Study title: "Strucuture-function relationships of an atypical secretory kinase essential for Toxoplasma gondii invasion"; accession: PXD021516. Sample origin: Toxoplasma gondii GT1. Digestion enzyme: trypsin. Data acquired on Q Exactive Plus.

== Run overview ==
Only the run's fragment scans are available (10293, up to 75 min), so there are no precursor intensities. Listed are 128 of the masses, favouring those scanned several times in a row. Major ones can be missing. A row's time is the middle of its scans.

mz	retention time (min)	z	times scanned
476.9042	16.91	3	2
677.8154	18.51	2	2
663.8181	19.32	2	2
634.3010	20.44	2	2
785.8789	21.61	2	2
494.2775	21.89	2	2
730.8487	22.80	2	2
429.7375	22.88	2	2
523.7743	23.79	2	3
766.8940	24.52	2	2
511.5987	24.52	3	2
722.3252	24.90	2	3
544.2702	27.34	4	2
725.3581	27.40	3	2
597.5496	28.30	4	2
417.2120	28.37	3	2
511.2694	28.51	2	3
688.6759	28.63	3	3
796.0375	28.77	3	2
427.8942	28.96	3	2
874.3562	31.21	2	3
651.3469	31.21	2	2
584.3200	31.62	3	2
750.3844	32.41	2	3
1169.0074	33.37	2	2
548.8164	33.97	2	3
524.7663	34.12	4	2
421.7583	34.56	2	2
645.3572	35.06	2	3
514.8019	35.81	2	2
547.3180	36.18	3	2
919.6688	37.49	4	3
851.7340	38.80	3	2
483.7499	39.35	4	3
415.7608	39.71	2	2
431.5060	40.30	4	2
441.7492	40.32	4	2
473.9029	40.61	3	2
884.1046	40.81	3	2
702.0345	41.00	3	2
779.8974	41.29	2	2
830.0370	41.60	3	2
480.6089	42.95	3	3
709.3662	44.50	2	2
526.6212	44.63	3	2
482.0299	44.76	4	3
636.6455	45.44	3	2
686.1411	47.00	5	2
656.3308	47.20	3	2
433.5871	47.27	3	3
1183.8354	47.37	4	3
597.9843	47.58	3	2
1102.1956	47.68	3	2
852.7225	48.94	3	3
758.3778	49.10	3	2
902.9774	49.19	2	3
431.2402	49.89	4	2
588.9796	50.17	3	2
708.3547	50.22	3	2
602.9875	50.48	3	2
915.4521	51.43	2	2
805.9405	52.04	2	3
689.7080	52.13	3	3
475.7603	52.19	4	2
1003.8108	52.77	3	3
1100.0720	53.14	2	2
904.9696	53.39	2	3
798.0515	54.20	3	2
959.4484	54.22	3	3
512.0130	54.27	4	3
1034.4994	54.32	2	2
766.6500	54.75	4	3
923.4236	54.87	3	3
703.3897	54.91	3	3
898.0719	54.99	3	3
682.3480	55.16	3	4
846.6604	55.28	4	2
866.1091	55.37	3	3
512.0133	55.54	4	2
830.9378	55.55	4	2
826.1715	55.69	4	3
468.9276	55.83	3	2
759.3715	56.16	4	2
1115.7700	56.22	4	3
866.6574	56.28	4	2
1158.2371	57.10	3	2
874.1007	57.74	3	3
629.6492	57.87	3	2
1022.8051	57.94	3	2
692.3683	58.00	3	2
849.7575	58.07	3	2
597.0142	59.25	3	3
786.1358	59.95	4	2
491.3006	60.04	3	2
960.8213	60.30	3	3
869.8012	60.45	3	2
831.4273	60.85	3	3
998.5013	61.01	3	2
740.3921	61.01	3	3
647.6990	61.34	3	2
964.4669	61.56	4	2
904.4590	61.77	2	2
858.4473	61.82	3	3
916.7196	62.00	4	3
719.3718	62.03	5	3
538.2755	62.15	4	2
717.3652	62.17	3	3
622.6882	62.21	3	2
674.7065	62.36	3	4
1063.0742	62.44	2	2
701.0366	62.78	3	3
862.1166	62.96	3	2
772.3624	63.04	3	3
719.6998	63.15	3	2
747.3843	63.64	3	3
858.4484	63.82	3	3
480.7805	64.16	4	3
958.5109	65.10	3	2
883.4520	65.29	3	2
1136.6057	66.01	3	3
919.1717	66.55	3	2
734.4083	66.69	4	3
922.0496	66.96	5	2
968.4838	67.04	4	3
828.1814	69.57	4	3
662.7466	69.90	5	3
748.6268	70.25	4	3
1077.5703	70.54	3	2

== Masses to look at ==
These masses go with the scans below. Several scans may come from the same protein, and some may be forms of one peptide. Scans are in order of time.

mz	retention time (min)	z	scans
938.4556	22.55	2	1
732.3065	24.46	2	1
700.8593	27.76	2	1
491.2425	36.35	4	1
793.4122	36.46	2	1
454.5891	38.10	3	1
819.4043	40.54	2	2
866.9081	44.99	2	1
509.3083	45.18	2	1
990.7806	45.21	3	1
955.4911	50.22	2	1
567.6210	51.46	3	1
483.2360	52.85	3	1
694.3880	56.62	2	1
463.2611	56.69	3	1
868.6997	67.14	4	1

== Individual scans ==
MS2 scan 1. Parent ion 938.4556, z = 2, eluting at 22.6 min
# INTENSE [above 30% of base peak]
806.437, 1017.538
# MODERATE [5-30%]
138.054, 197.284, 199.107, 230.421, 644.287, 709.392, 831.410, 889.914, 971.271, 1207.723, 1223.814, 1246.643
Likeliest peptide: TNPTSETQPNPPPPSPSK
Probability: 0.60
Other contenders: n/a
Source protein: PHD-finger domain-containing protein (TGGT1_291000, A0A125YKU0), if the peptide is right
Labelled peaks:
* 709.392 = y7
* 806.437 = y8
* 1017.538 = y10
* 1246.643 = y12
* 199.107 = internal PT
* 644.287 = internal PTSETQ

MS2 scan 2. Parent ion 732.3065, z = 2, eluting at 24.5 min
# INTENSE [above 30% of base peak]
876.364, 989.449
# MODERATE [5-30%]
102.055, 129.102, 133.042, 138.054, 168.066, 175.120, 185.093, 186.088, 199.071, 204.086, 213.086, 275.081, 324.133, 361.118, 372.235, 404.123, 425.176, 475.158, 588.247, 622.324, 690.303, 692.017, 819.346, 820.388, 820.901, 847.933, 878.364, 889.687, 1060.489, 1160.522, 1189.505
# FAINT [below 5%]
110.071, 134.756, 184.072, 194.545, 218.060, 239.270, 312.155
Likeliest peptide: GGC[Carbamidomethyl]EALGEGEEAER
Probability: 0.99
Other contenders: n/a
Source protein: Uncharacterized protein (TGGT1_275990, S7UMP3)
Labelled peaks:
* 175.120 = y1
* 690.303 = y6
* 819.346 = y7
* 876.364 = y8
* 989.449 = y9
* 1060.489 = y10
* 275.081 = b3
* 404.123 = b4
* 475.158 = b5
* 588.247 = b6
* 218.060 = internal GC[Carbamidomethyl]
* 361.118 = internal C[Carbamidomethyl]EA
* 102.055 = immonium E
* 133.042 = immonium C(cam)

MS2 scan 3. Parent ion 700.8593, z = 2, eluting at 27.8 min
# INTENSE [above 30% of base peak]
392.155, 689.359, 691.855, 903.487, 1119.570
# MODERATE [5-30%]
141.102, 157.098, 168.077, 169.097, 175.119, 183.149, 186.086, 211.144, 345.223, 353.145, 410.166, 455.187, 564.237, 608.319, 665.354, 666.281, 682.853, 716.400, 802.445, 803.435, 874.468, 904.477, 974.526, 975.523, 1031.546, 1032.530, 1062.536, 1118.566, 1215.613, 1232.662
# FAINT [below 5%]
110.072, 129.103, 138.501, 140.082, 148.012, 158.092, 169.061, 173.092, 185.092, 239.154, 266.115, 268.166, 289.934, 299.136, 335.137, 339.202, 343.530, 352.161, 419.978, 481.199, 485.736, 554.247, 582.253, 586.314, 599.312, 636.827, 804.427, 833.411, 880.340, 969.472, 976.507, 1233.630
Likeliest peptide: QGPSGATISQEGIR
Probability: 0.99
Other contenders: n/a
Source protein: Protease inhibitor PI1 (TGGT1_217430, S7WHL0)
Labelled peaks:
* 175.119 = y1
* 345.223 = y3
* 689.359 = y6
* 802.445 = y7
* 903.487 = y8
* 974.526 = y9
* 1031.546 = y10
* 1118.566 = y11
* 1215.613 = y12
* 608.319 = y12²⁺
* 636.827 = y13²⁺
* 186.086 = b2
* 599.312 = y12-H2O²⁺
* 168.077 = b2-H2O
* 169.061 = b2-NH3
* 266.115 = b3-NH3
* 352.161 = b4-H2O
* 353.145 = b4-NH3
* 410.166 = b5-NH3
* 481.199 = b6-NH3
* 582.253 = b7-NH3
* 158.092 = a2
* 691.855 = p-H2O²⁺
* 157.098 = internal PS-CO
* 173.092 = internal AT
* 185.092 = internal PS
* 299.136 = internal GPSG
Likely also present: APLGSTASSNAVAVR (2+), giving b2 169.097, b4 339.202, y7 716.400, y8 803.435, y9 874.468, y10 975.523, y12 1119.570, y13 1232.662

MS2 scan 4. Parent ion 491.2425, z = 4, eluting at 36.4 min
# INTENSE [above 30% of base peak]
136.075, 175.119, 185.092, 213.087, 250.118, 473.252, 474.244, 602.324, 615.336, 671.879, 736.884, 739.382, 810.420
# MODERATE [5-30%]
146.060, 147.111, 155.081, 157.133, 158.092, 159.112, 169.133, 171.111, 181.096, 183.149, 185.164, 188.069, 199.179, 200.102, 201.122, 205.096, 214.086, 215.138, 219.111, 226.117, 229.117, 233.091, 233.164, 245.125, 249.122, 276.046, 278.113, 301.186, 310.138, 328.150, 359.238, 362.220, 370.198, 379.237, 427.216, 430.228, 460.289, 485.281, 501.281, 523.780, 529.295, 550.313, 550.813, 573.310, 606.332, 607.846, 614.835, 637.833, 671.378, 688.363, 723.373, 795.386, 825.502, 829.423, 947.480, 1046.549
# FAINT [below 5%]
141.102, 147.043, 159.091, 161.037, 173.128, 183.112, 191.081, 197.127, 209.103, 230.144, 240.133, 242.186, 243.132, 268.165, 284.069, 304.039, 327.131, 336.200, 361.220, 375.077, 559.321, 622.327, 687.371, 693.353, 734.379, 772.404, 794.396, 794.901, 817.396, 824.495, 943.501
Likeliest peptide: NYPDPTEVVHAHGADALR
Probability: 0.99
Other contenders: n/a
Source protein: isoleucine--tRNA ligase (TGGT1_207640, S7UJP0)
Labelled peaks:
* 175.119 = y1
* 359.238 = y3
* 602.324 = y6
* 739.382 = y7
* 370.198 = y7²⁺
* 810.420 = y8
* 947.480 = y9
* 474.244 = y9²⁺
* 1046.549 = y10
* 523.780 = y10²⁺
* 573.310 = y11²⁺
* 637.833 = y12²⁺
* 688.363 = y13²⁺
* 736.884 = y14²⁺
* 794.396 = y15²⁺
* 278.113 = b2
* 158.092 = y1-NH3
* 250.118 = a2
* 185.092 = internal PD-CO
* 201.122 = internal EV-CO
* 209.103 = internal HA
* 213.087 = internal PD
* 229.117 = internal EV
* 310.138 = internal PDP
* 328.150 = internal PTE
* 336.200 = internal VVH
* 427.216 = internal PTEV
* 136.075 = immonium Y
* 794.901 = y15²⁺ 13C

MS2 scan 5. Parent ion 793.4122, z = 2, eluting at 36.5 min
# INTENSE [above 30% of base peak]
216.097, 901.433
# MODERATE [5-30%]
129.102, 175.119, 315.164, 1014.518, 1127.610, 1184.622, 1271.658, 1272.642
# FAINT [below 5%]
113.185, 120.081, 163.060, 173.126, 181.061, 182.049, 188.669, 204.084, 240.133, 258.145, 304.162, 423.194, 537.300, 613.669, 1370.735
Likeliest peptide: SQVSGLLPAAGTAEER
Probability: 0.99
Other contenders: n/a
Source protein: Dynactin subunit 4 (TGGT1_316240, S7UM62)
Labelled peaks:
* 175.119 = y1
* 304.162 = y2
* 901.433 = y9
* 1014.518 = y10
* 1127.610 = y11
* 1184.622 = y12
* 1271.658 = y13
* 1370.735 = y14
* 216.097 = b2
* 315.164 = b3
* 240.133 = internal PAA
* 258.145 = internal SGL

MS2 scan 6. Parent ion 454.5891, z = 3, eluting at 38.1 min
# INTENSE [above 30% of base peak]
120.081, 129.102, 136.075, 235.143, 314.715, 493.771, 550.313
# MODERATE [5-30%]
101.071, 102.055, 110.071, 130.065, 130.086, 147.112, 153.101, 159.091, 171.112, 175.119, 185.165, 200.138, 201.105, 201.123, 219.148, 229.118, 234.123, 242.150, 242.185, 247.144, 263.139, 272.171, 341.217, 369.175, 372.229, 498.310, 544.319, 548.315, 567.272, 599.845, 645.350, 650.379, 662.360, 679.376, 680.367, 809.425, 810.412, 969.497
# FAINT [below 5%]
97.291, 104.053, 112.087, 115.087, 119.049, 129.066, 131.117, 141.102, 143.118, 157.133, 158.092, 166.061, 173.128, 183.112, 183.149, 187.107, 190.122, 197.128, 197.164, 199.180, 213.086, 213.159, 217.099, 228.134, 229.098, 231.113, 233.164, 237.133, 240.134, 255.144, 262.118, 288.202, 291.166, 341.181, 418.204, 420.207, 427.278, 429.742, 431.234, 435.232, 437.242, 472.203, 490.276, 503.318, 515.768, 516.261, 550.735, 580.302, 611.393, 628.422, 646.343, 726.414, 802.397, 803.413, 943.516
Likeliest peptide: YVLGADDLALRR
Probability: 0.99
Other contenders: n/a
Source protein: isoleucine--tRNA ligase (TGGT1_207640, S7UJP0)
Labelled peaks:
* 175.119 = y1
* 628.422 = y5
* 314.715 = y5²⁺
* 372.229 = y6²⁺
* 429.742 = y7²⁺
* 493.771 = y9²⁺
* 550.313 = y10²⁺
* 599.845 = y11²⁺
* 263.139 = b2
* 158.092 = y1-NH3
* 427.278 = y3-NH3
* 498.310 = y4-NH3
* 611.393 = y5-NH3
* 235.143 = a2
* 101.071 = internal GA-CO
* 129.066 = internal GA
* 143.118 = internal LG-CO
* 171.112 = internal LG
* 185.165 = internal VL-CO
* 201.123 = internal DL-CO
* 213.159 = internal VL
* 229.118 = internal DL
* 242.150 = internal LGA
* 341.217 = internal VLGA
* 112.087 = immonium R-NH3
* 136.075 = immonium Y

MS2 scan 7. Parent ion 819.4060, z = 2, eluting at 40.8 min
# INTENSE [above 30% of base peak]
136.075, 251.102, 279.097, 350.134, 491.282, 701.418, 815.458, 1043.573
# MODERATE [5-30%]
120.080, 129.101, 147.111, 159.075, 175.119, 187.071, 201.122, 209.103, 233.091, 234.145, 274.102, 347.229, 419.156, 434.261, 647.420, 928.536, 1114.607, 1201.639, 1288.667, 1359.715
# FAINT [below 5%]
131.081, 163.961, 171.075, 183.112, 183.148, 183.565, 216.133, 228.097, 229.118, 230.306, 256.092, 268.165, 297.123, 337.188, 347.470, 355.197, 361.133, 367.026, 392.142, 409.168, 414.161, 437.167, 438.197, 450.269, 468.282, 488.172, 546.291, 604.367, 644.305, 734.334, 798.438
Likeliest peptide: YDASSADLNPIGSISK
Probability: 0.99
Other contenders: n/a
Source protein: NAD(+) synthase (glutamine-hydrolyzing) (TGGT1_269800, S7WDD1)
Labelled peaks:
* 147.111 = y1
* 234.145 = y2
* 347.229 = y3
* 434.261 = y4
* 491.282 = y5
* 604.367 = y6
* 701.418 = y7
* 815.458 = y8
* 928.536 = y9
* 1043.573 = y10
* 1114.607 = y11
* 1201.639 = y12
* 1288.667 = y13
* 1359.715 = y14
* 279.097 = b2
* 350.134 = b3
* 437.167 = b4
* 129.101 = y1-H2O
* 216.133 = y2-H2O
* 798.438 = y8-NH3
* 419.156 = b4-H2O
* 251.102 = a2
* 409.168 = a4
* 131.081 = internal AS-CO
* 159.075 = internal AS
* 183.112 = internal SI-H2O
* 187.071 = internal DA
* 201.122 = internal SI
* 229.118 = internal DL
* 256.092 = internal DAS-H2O
* 268.165 = internal PIG
* 274.102 = internal DAS
* 355.197 = internal PIGS
* 361.133 = internal DASS
* 468.282 = internal PIGSI
* 136.075 = immonium Y

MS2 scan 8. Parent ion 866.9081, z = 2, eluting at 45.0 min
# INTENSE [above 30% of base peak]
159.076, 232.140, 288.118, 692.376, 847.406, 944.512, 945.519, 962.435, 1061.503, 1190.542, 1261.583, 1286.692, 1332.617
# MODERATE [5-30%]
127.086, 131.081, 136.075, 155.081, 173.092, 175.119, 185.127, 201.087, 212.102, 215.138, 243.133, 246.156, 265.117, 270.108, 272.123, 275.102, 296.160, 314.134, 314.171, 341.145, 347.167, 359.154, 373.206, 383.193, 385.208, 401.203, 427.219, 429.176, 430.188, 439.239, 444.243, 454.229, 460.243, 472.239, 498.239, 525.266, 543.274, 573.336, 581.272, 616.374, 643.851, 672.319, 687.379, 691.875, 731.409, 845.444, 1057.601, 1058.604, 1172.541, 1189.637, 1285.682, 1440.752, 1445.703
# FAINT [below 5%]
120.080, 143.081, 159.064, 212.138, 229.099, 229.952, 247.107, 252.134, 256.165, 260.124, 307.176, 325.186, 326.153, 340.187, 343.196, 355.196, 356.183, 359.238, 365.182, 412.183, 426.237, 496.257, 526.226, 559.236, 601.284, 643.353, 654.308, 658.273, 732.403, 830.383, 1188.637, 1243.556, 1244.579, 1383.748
Likeliest peptide: SAELAAEVDC[Carbamidomethyl]NLLDGR
Probability: 0.90
Other contenders: n/a
Source protein: Eukaryotic porin protein (TGGT1_263300, A0A125YUJ9)
Labelled peaks:
* 175.119 = y1
* 232.140 = y2
* 347.167 = y3
* 573.336 = y5
* 687.379 = y6
* 847.406 = y7
* 962.435 = y8
* 1061.503 = y9
* 1190.542 = y10
* 1261.583 = y11
* 1332.617 = y12
* 1445.703 = y13
* 159.076 = b2
* 288.118 = b3
* 401.203 = b4
* 472.239 = b5
* 543.274 = b6
* 672.319 = b7
* 830.383 = y7-NH3
* 1172.541 = y10-H2O
* 270.108 = b3-H2O
* 383.193 = b4-H2O
* 454.229 = b5-H2O
* 525.266 = b6-H2O
* 654.308 = b7-H2O
* 131.081 = a2
* 260.124 = a3
* 373.206 = a4
* 444.243 = a5
* 143.081 = internal AA
* 173.092 = internal AE-CO
* 185.127 = internal LA
* 201.087 = internal AE
* 215.138 = internal EL-CO
* 243.133 = internal EL
* 256.165 = internal LAA
* 272.123 = internal AAE
* 296.160 = internal AEL-H2O
* 314.171 = internal AEL
* 385.208 = internal AELA

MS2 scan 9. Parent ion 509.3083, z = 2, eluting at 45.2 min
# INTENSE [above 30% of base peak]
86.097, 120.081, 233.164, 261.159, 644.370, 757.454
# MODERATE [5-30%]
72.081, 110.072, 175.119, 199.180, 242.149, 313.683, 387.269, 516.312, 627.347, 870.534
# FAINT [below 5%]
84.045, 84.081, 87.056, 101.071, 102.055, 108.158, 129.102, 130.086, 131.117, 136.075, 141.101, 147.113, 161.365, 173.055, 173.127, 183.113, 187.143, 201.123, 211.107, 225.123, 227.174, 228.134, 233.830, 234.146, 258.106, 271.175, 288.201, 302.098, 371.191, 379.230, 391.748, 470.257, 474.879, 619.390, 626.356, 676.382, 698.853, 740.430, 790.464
Likeliest peptide: FLIQEVIR
Probability: 0.99
Other contenders: n/a
Source protein: isoleucine--tRNA ligase (TGGT1_207640, S7UJP0)
Labelled peaks:
* 175.119 = y1
* 288.201 = y2
* 387.269 = y3
* 516.312 = y4
* 644.370 = y5
* 757.454 = y6
* 379.230 = y6²⁺
* 870.534 = y7
* 261.159 = b2
* 271.175 = y2-NH3
* 626.356 = y5-H2O
* 627.347 = y5-NH3
* 313.683 = y5-H2O²⁺
* 740.430 = y6-NH3
* 233.164 = a2
* 199.180 = internal LI-CO
* 227.174 = internal LI
* 242.149 = internal IQ
* 258.106 = internal QE
* 371.191 = internal IQE
* 470.257 = internal IQEV
* 72.081 = immonium V
* 84.045 = immonium E-H2O
* 86.097 = immonium L/I
* 101.071 = immonium Q
* 102.055 = immonium E
* 120.081 = immonium F

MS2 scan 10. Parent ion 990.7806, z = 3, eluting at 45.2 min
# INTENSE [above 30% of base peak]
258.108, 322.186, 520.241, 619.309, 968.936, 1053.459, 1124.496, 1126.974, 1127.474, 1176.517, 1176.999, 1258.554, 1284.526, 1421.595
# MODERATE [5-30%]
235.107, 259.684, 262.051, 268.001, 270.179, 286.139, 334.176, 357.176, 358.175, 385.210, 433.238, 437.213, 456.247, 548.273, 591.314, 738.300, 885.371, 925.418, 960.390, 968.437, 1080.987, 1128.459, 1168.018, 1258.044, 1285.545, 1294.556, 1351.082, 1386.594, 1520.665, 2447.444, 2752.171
Likeliest peptide: VVADAYVSDDSGTGIVHC[Carbamidomethyl]APAFGEDDFR
Probability: 0.99
Other contenders: n/a
Source protein: isoleucine--tRNA ligase (TGGT1_207640, S7UJP0)
Labelled peaks:
* 322.186 = y2
* 437.213 = y3
* 738.300 = y6
* 885.371 = y7
* 1053.459 = y9
* 1124.496 = y10
* 1284.526 = y11
* 1421.595 = y12
* 1520.665 = y13
* 968.437 = y18²⁺
* 1126.974 = y21²⁺
* 1176.517 = y22²⁺
* 1258.044 = y23²⁺
* 1351.082 = y25²⁺
* 1386.594 = y26²⁺
* 270.179 = b3
* 385.210 = b4
* 456.247 = b5
* 619.309 = b6
* 1168.018 = y22-NH3²⁺
* 1258.554 = b25-H2O²⁺
* 591.314 = a6
* 235.107 = internal AY
* 258.108 = internal ADA
* 286.139 = internal VAD
* 334.176 = internal AYV
* 357.176 = internal VADA
* 968.936 = y18²⁺ 13C
* 1127.474 = y21²⁺ 13C

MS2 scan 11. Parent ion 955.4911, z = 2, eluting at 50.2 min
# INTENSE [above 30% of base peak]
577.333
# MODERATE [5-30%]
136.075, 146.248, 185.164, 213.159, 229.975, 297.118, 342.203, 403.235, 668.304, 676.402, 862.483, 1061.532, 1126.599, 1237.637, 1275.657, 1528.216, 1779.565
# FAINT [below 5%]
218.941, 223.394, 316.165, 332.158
Likeliest peptide: LVEANEQTYWVPSFVK
Probability: 0.90
Other contenders: n/a
Source protein: isoleucine--tRNA ligase (TGGT1_207640, S7UJP0)
Labelled peaks:
* 577.333 = y5
* 676.402 = y6
* 862.483 = y7
* 1126.599 = y9
* 213.159 = b2
* 342.203 = b3
* 1237.637 = y10-NH3
* 185.164 = a2
* 332.158 = internal PSF
* 136.075 = immonium Y

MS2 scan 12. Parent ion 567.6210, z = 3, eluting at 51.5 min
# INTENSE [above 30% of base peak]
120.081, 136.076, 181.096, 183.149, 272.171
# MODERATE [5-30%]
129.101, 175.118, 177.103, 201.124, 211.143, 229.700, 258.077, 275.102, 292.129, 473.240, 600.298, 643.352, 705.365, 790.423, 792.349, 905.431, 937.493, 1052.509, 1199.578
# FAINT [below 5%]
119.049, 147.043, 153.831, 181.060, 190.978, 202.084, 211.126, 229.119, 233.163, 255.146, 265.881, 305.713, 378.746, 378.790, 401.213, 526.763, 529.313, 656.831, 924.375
Likeliest peptide: YQPLFDFFNKEPR
Probability: 0.99
Other contenders: n/a
Source protein: isoleucine--tRNA ligase (TGGT1_207640, S7UJP0)
Labelled peaks:
* 175.118 = y1
* 272.171 = y2
* 401.213 = y3
* 529.313 = y4
* 643.352 = y5
* 790.423 = y6
* 937.493 = y7
* 1052.509 = y8
* 526.763 = y8²⁺
* 1199.578 = y9
* 600.298 = y9²⁺
* 656.831 = y10²⁺
* 705.365 = y11²⁺
* 292.129 = b2
* 255.146 = y2-NH3
* 275.102 = b2-NH3
* 183.149 = internal PL-CO
* 211.143 = internal PL
* 473.240 = internal PLFD
* 120.081 = immonium F
* 136.076 = immonium Y

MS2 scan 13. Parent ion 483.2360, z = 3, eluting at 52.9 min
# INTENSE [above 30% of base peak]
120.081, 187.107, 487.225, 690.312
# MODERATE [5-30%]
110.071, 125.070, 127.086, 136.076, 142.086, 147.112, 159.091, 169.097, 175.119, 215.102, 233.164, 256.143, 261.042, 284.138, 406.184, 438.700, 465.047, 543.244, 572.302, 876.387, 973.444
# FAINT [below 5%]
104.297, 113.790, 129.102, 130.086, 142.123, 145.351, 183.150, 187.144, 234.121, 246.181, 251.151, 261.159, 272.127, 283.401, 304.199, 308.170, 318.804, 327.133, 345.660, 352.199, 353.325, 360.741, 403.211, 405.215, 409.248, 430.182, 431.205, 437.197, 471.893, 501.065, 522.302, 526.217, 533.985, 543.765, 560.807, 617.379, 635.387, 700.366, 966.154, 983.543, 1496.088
Likeliest peptide: DVFLPWFHAC[Carbamidomethyl]R
Probability: 0.99
Other contenders: n/a
Source protein: isoleucine--tRNA ligase (TGGT1_207640, S7UJP0)
Labelled peaks:
* 175.119 = y1
* 406.184 = y3
* 543.244 = y4
* 272.127 = y4²⁺
* 690.312 = y5
* 345.660 = y5²⁺
* 876.387 = y6
* 438.700 = y6²⁺
* 973.444 = y7
* 487.225 = y7²⁺
* 543.765 = y8²⁺
* 215.102 = b2
* 572.302 = b5
* 526.217 = y4-NH3
* 430.182 = y6-NH3²⁺
* 187.107 = a2
* 233.164 = internal FL-CO
* 256.143 = internal PW-CO
* 261.159 = internal FL
* 284.138 = internal PW
* 431.205 = internal PWF
* 110.071 = immonium H
* 120.081 = immonium F
* 159.091 = immonium W

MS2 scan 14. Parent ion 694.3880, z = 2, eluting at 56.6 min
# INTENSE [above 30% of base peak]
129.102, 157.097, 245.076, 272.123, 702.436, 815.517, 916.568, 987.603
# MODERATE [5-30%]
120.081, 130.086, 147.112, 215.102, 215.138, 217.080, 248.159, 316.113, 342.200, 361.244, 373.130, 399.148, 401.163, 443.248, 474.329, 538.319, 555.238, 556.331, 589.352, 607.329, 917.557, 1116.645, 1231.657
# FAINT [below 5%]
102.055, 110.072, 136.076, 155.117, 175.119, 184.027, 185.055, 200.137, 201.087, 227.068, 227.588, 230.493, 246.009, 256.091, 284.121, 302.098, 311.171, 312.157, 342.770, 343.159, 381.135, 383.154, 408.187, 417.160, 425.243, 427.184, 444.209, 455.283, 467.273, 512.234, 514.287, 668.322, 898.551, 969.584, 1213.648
Likeliest peptide: RNWQTLDILTK
Probability: 0.99
Other contenders: n/a
Source protein: Dynactin subunit 4 (TGGT1_316240, S7UM62)
Labelled peaks:
* 147.112 = y1
* 248.159 = y2
* 361.244 = y3
* 474.329 = y4
* 589.352 = y5
* 702.436 = y6
* 1231.657 = y10
* 129.102 = y1-H2O
* 130.086 = y1-NH3
* 1213.648 = y10-H2O
* 607.329 = y10-H2O²⁺
* 668.322 = b5-H2O
* 342.200 = internal LDI
* 443.248 = internal TLDI
* 455.283 = internal LDIL

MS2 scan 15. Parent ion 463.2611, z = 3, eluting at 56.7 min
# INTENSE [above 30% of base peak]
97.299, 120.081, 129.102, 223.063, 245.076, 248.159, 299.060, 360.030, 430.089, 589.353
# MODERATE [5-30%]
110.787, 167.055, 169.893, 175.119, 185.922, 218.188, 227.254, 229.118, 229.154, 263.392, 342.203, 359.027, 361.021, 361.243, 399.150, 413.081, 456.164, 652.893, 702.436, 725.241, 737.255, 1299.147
Same neutral mass as scan 14, in a different charge state and at about the same time. The peaks in common include scan 14's y2, y3, y5 and y6.
Likeliest peptide: RNWQTLDILTK
Probability: 0.99
Other contenders: n/a
Source protein: Dynactin subunit 4 (TGGT1_316240, S7UM62)
Labelled peaks:
* 248.159 = y2
* 361.243 = y3
* 589.353 = y5
* 702.436 = y6
* 229.118 = b3²⁺
* 129.102 = y1-H2O
* 229.154 = y4-NH3²⁺
* 342.203 = internal LDI

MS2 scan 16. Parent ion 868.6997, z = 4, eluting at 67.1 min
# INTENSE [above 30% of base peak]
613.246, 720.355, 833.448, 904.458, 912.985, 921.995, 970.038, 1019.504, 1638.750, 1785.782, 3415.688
Likeliest peptide: ALPESHPLLAESVHFLTIPEAAEDALDSTIER
Probability: 0.60
Other contenders: n/a
Source protein: isoleucine--tRNA ligase (TGGT1_207640, S7UJP0), if the peptide is right
Labelled peaks:
* 720.355 = y6
* 833.448 = y7
* 1019.504 = y9
* 921.995 = b17²⁺
* 912.985 = b17-H2O²⁺
* 613.246 = internal PEAAED

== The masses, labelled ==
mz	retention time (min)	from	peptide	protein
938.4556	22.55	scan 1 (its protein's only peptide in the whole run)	TNPTSETQPNPPPPSPSK (uncertain)	PHD-finger domain-containing protein (A0A125YKU0), if the peptide is right (rests on one peptide)
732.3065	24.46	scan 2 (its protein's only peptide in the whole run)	GGC[Carbamidomethyl]EALGEGEEAER	Uncharacterized protein (S7UMP3) (rests on one peptide)
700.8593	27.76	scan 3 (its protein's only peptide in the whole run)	QGPSGATISQEGIR	Protease inhibitor PI1 (S7WHL0) (rests on one peptide)
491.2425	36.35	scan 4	NYPDPTEVVHAHGADALR	isoleucine--tRNA ligase (S7UJP0)
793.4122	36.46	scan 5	SQVSGLLPAAGTAEER	Dynactin subunit 4 (S7UM62)
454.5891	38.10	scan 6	YVLGADDLALRR	isoleucine--tRNA ligase (S7UJP0)
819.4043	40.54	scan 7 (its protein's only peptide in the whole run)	YDASSADLNPIGSISK	NAD(+) synthase (glutamine-hydrolyzing) (S7WDD1) (rests on one peptide)
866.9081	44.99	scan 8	SAELAAEVDC[Carbamidomethyl]NLLDGR	Eukaryotic porin protein (A0A125YUJ9)
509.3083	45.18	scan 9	FLIQEVIR	isoleucine--tRNA ligase (S7UJP0)
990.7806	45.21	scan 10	VVADAYVSDDSGTGIVHC[Carbamidomethyl]APAFGEDDFR	isoleucine--tRNA ligase (S7UJP0)
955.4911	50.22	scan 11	LVEANEQTYWVPSFVK	isoleucine--tRNA ligase (S7UJP0)
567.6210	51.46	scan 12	YQPLFDFFNKEPR	isoleucine--tRNA ligase (S7UJP0)
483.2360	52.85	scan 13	DVFLPWFHAC[Carbamidomethyl]R	isoleucine--tRNA ligase (S7UJP0)
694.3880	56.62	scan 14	RNWQTLDILTK	Dynactin subunit 4 (S7UM62)
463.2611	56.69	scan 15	RNWQTLDILTK	Dynactin subunit 4 (S7UM62)
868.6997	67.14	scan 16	ALPESHPLLAESVHFLTIPEAAEDALDSTIER (uncertain)	isoleucine--tRNA ligase (S7UJP0), if the peptide is right

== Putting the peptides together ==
- Scans 4, 6, 9, 10, 11, 12 and 13: 7 peptides of isoleucine--tRNA ligase (TGGT1_207640, S7UJP0). These scans cover residues 443-455, 470-497, 590-605, 773-790, 817-835 and 1103-1114 of its 1242 residues. Scan 16 may belong here too.
- Scans 5, 14 and 15: 2 peptides of Dynactin subunit 4 (TGGT1_316240, S7UM62). These scans cover residues 192-207 and 581-591 of its 689 residues.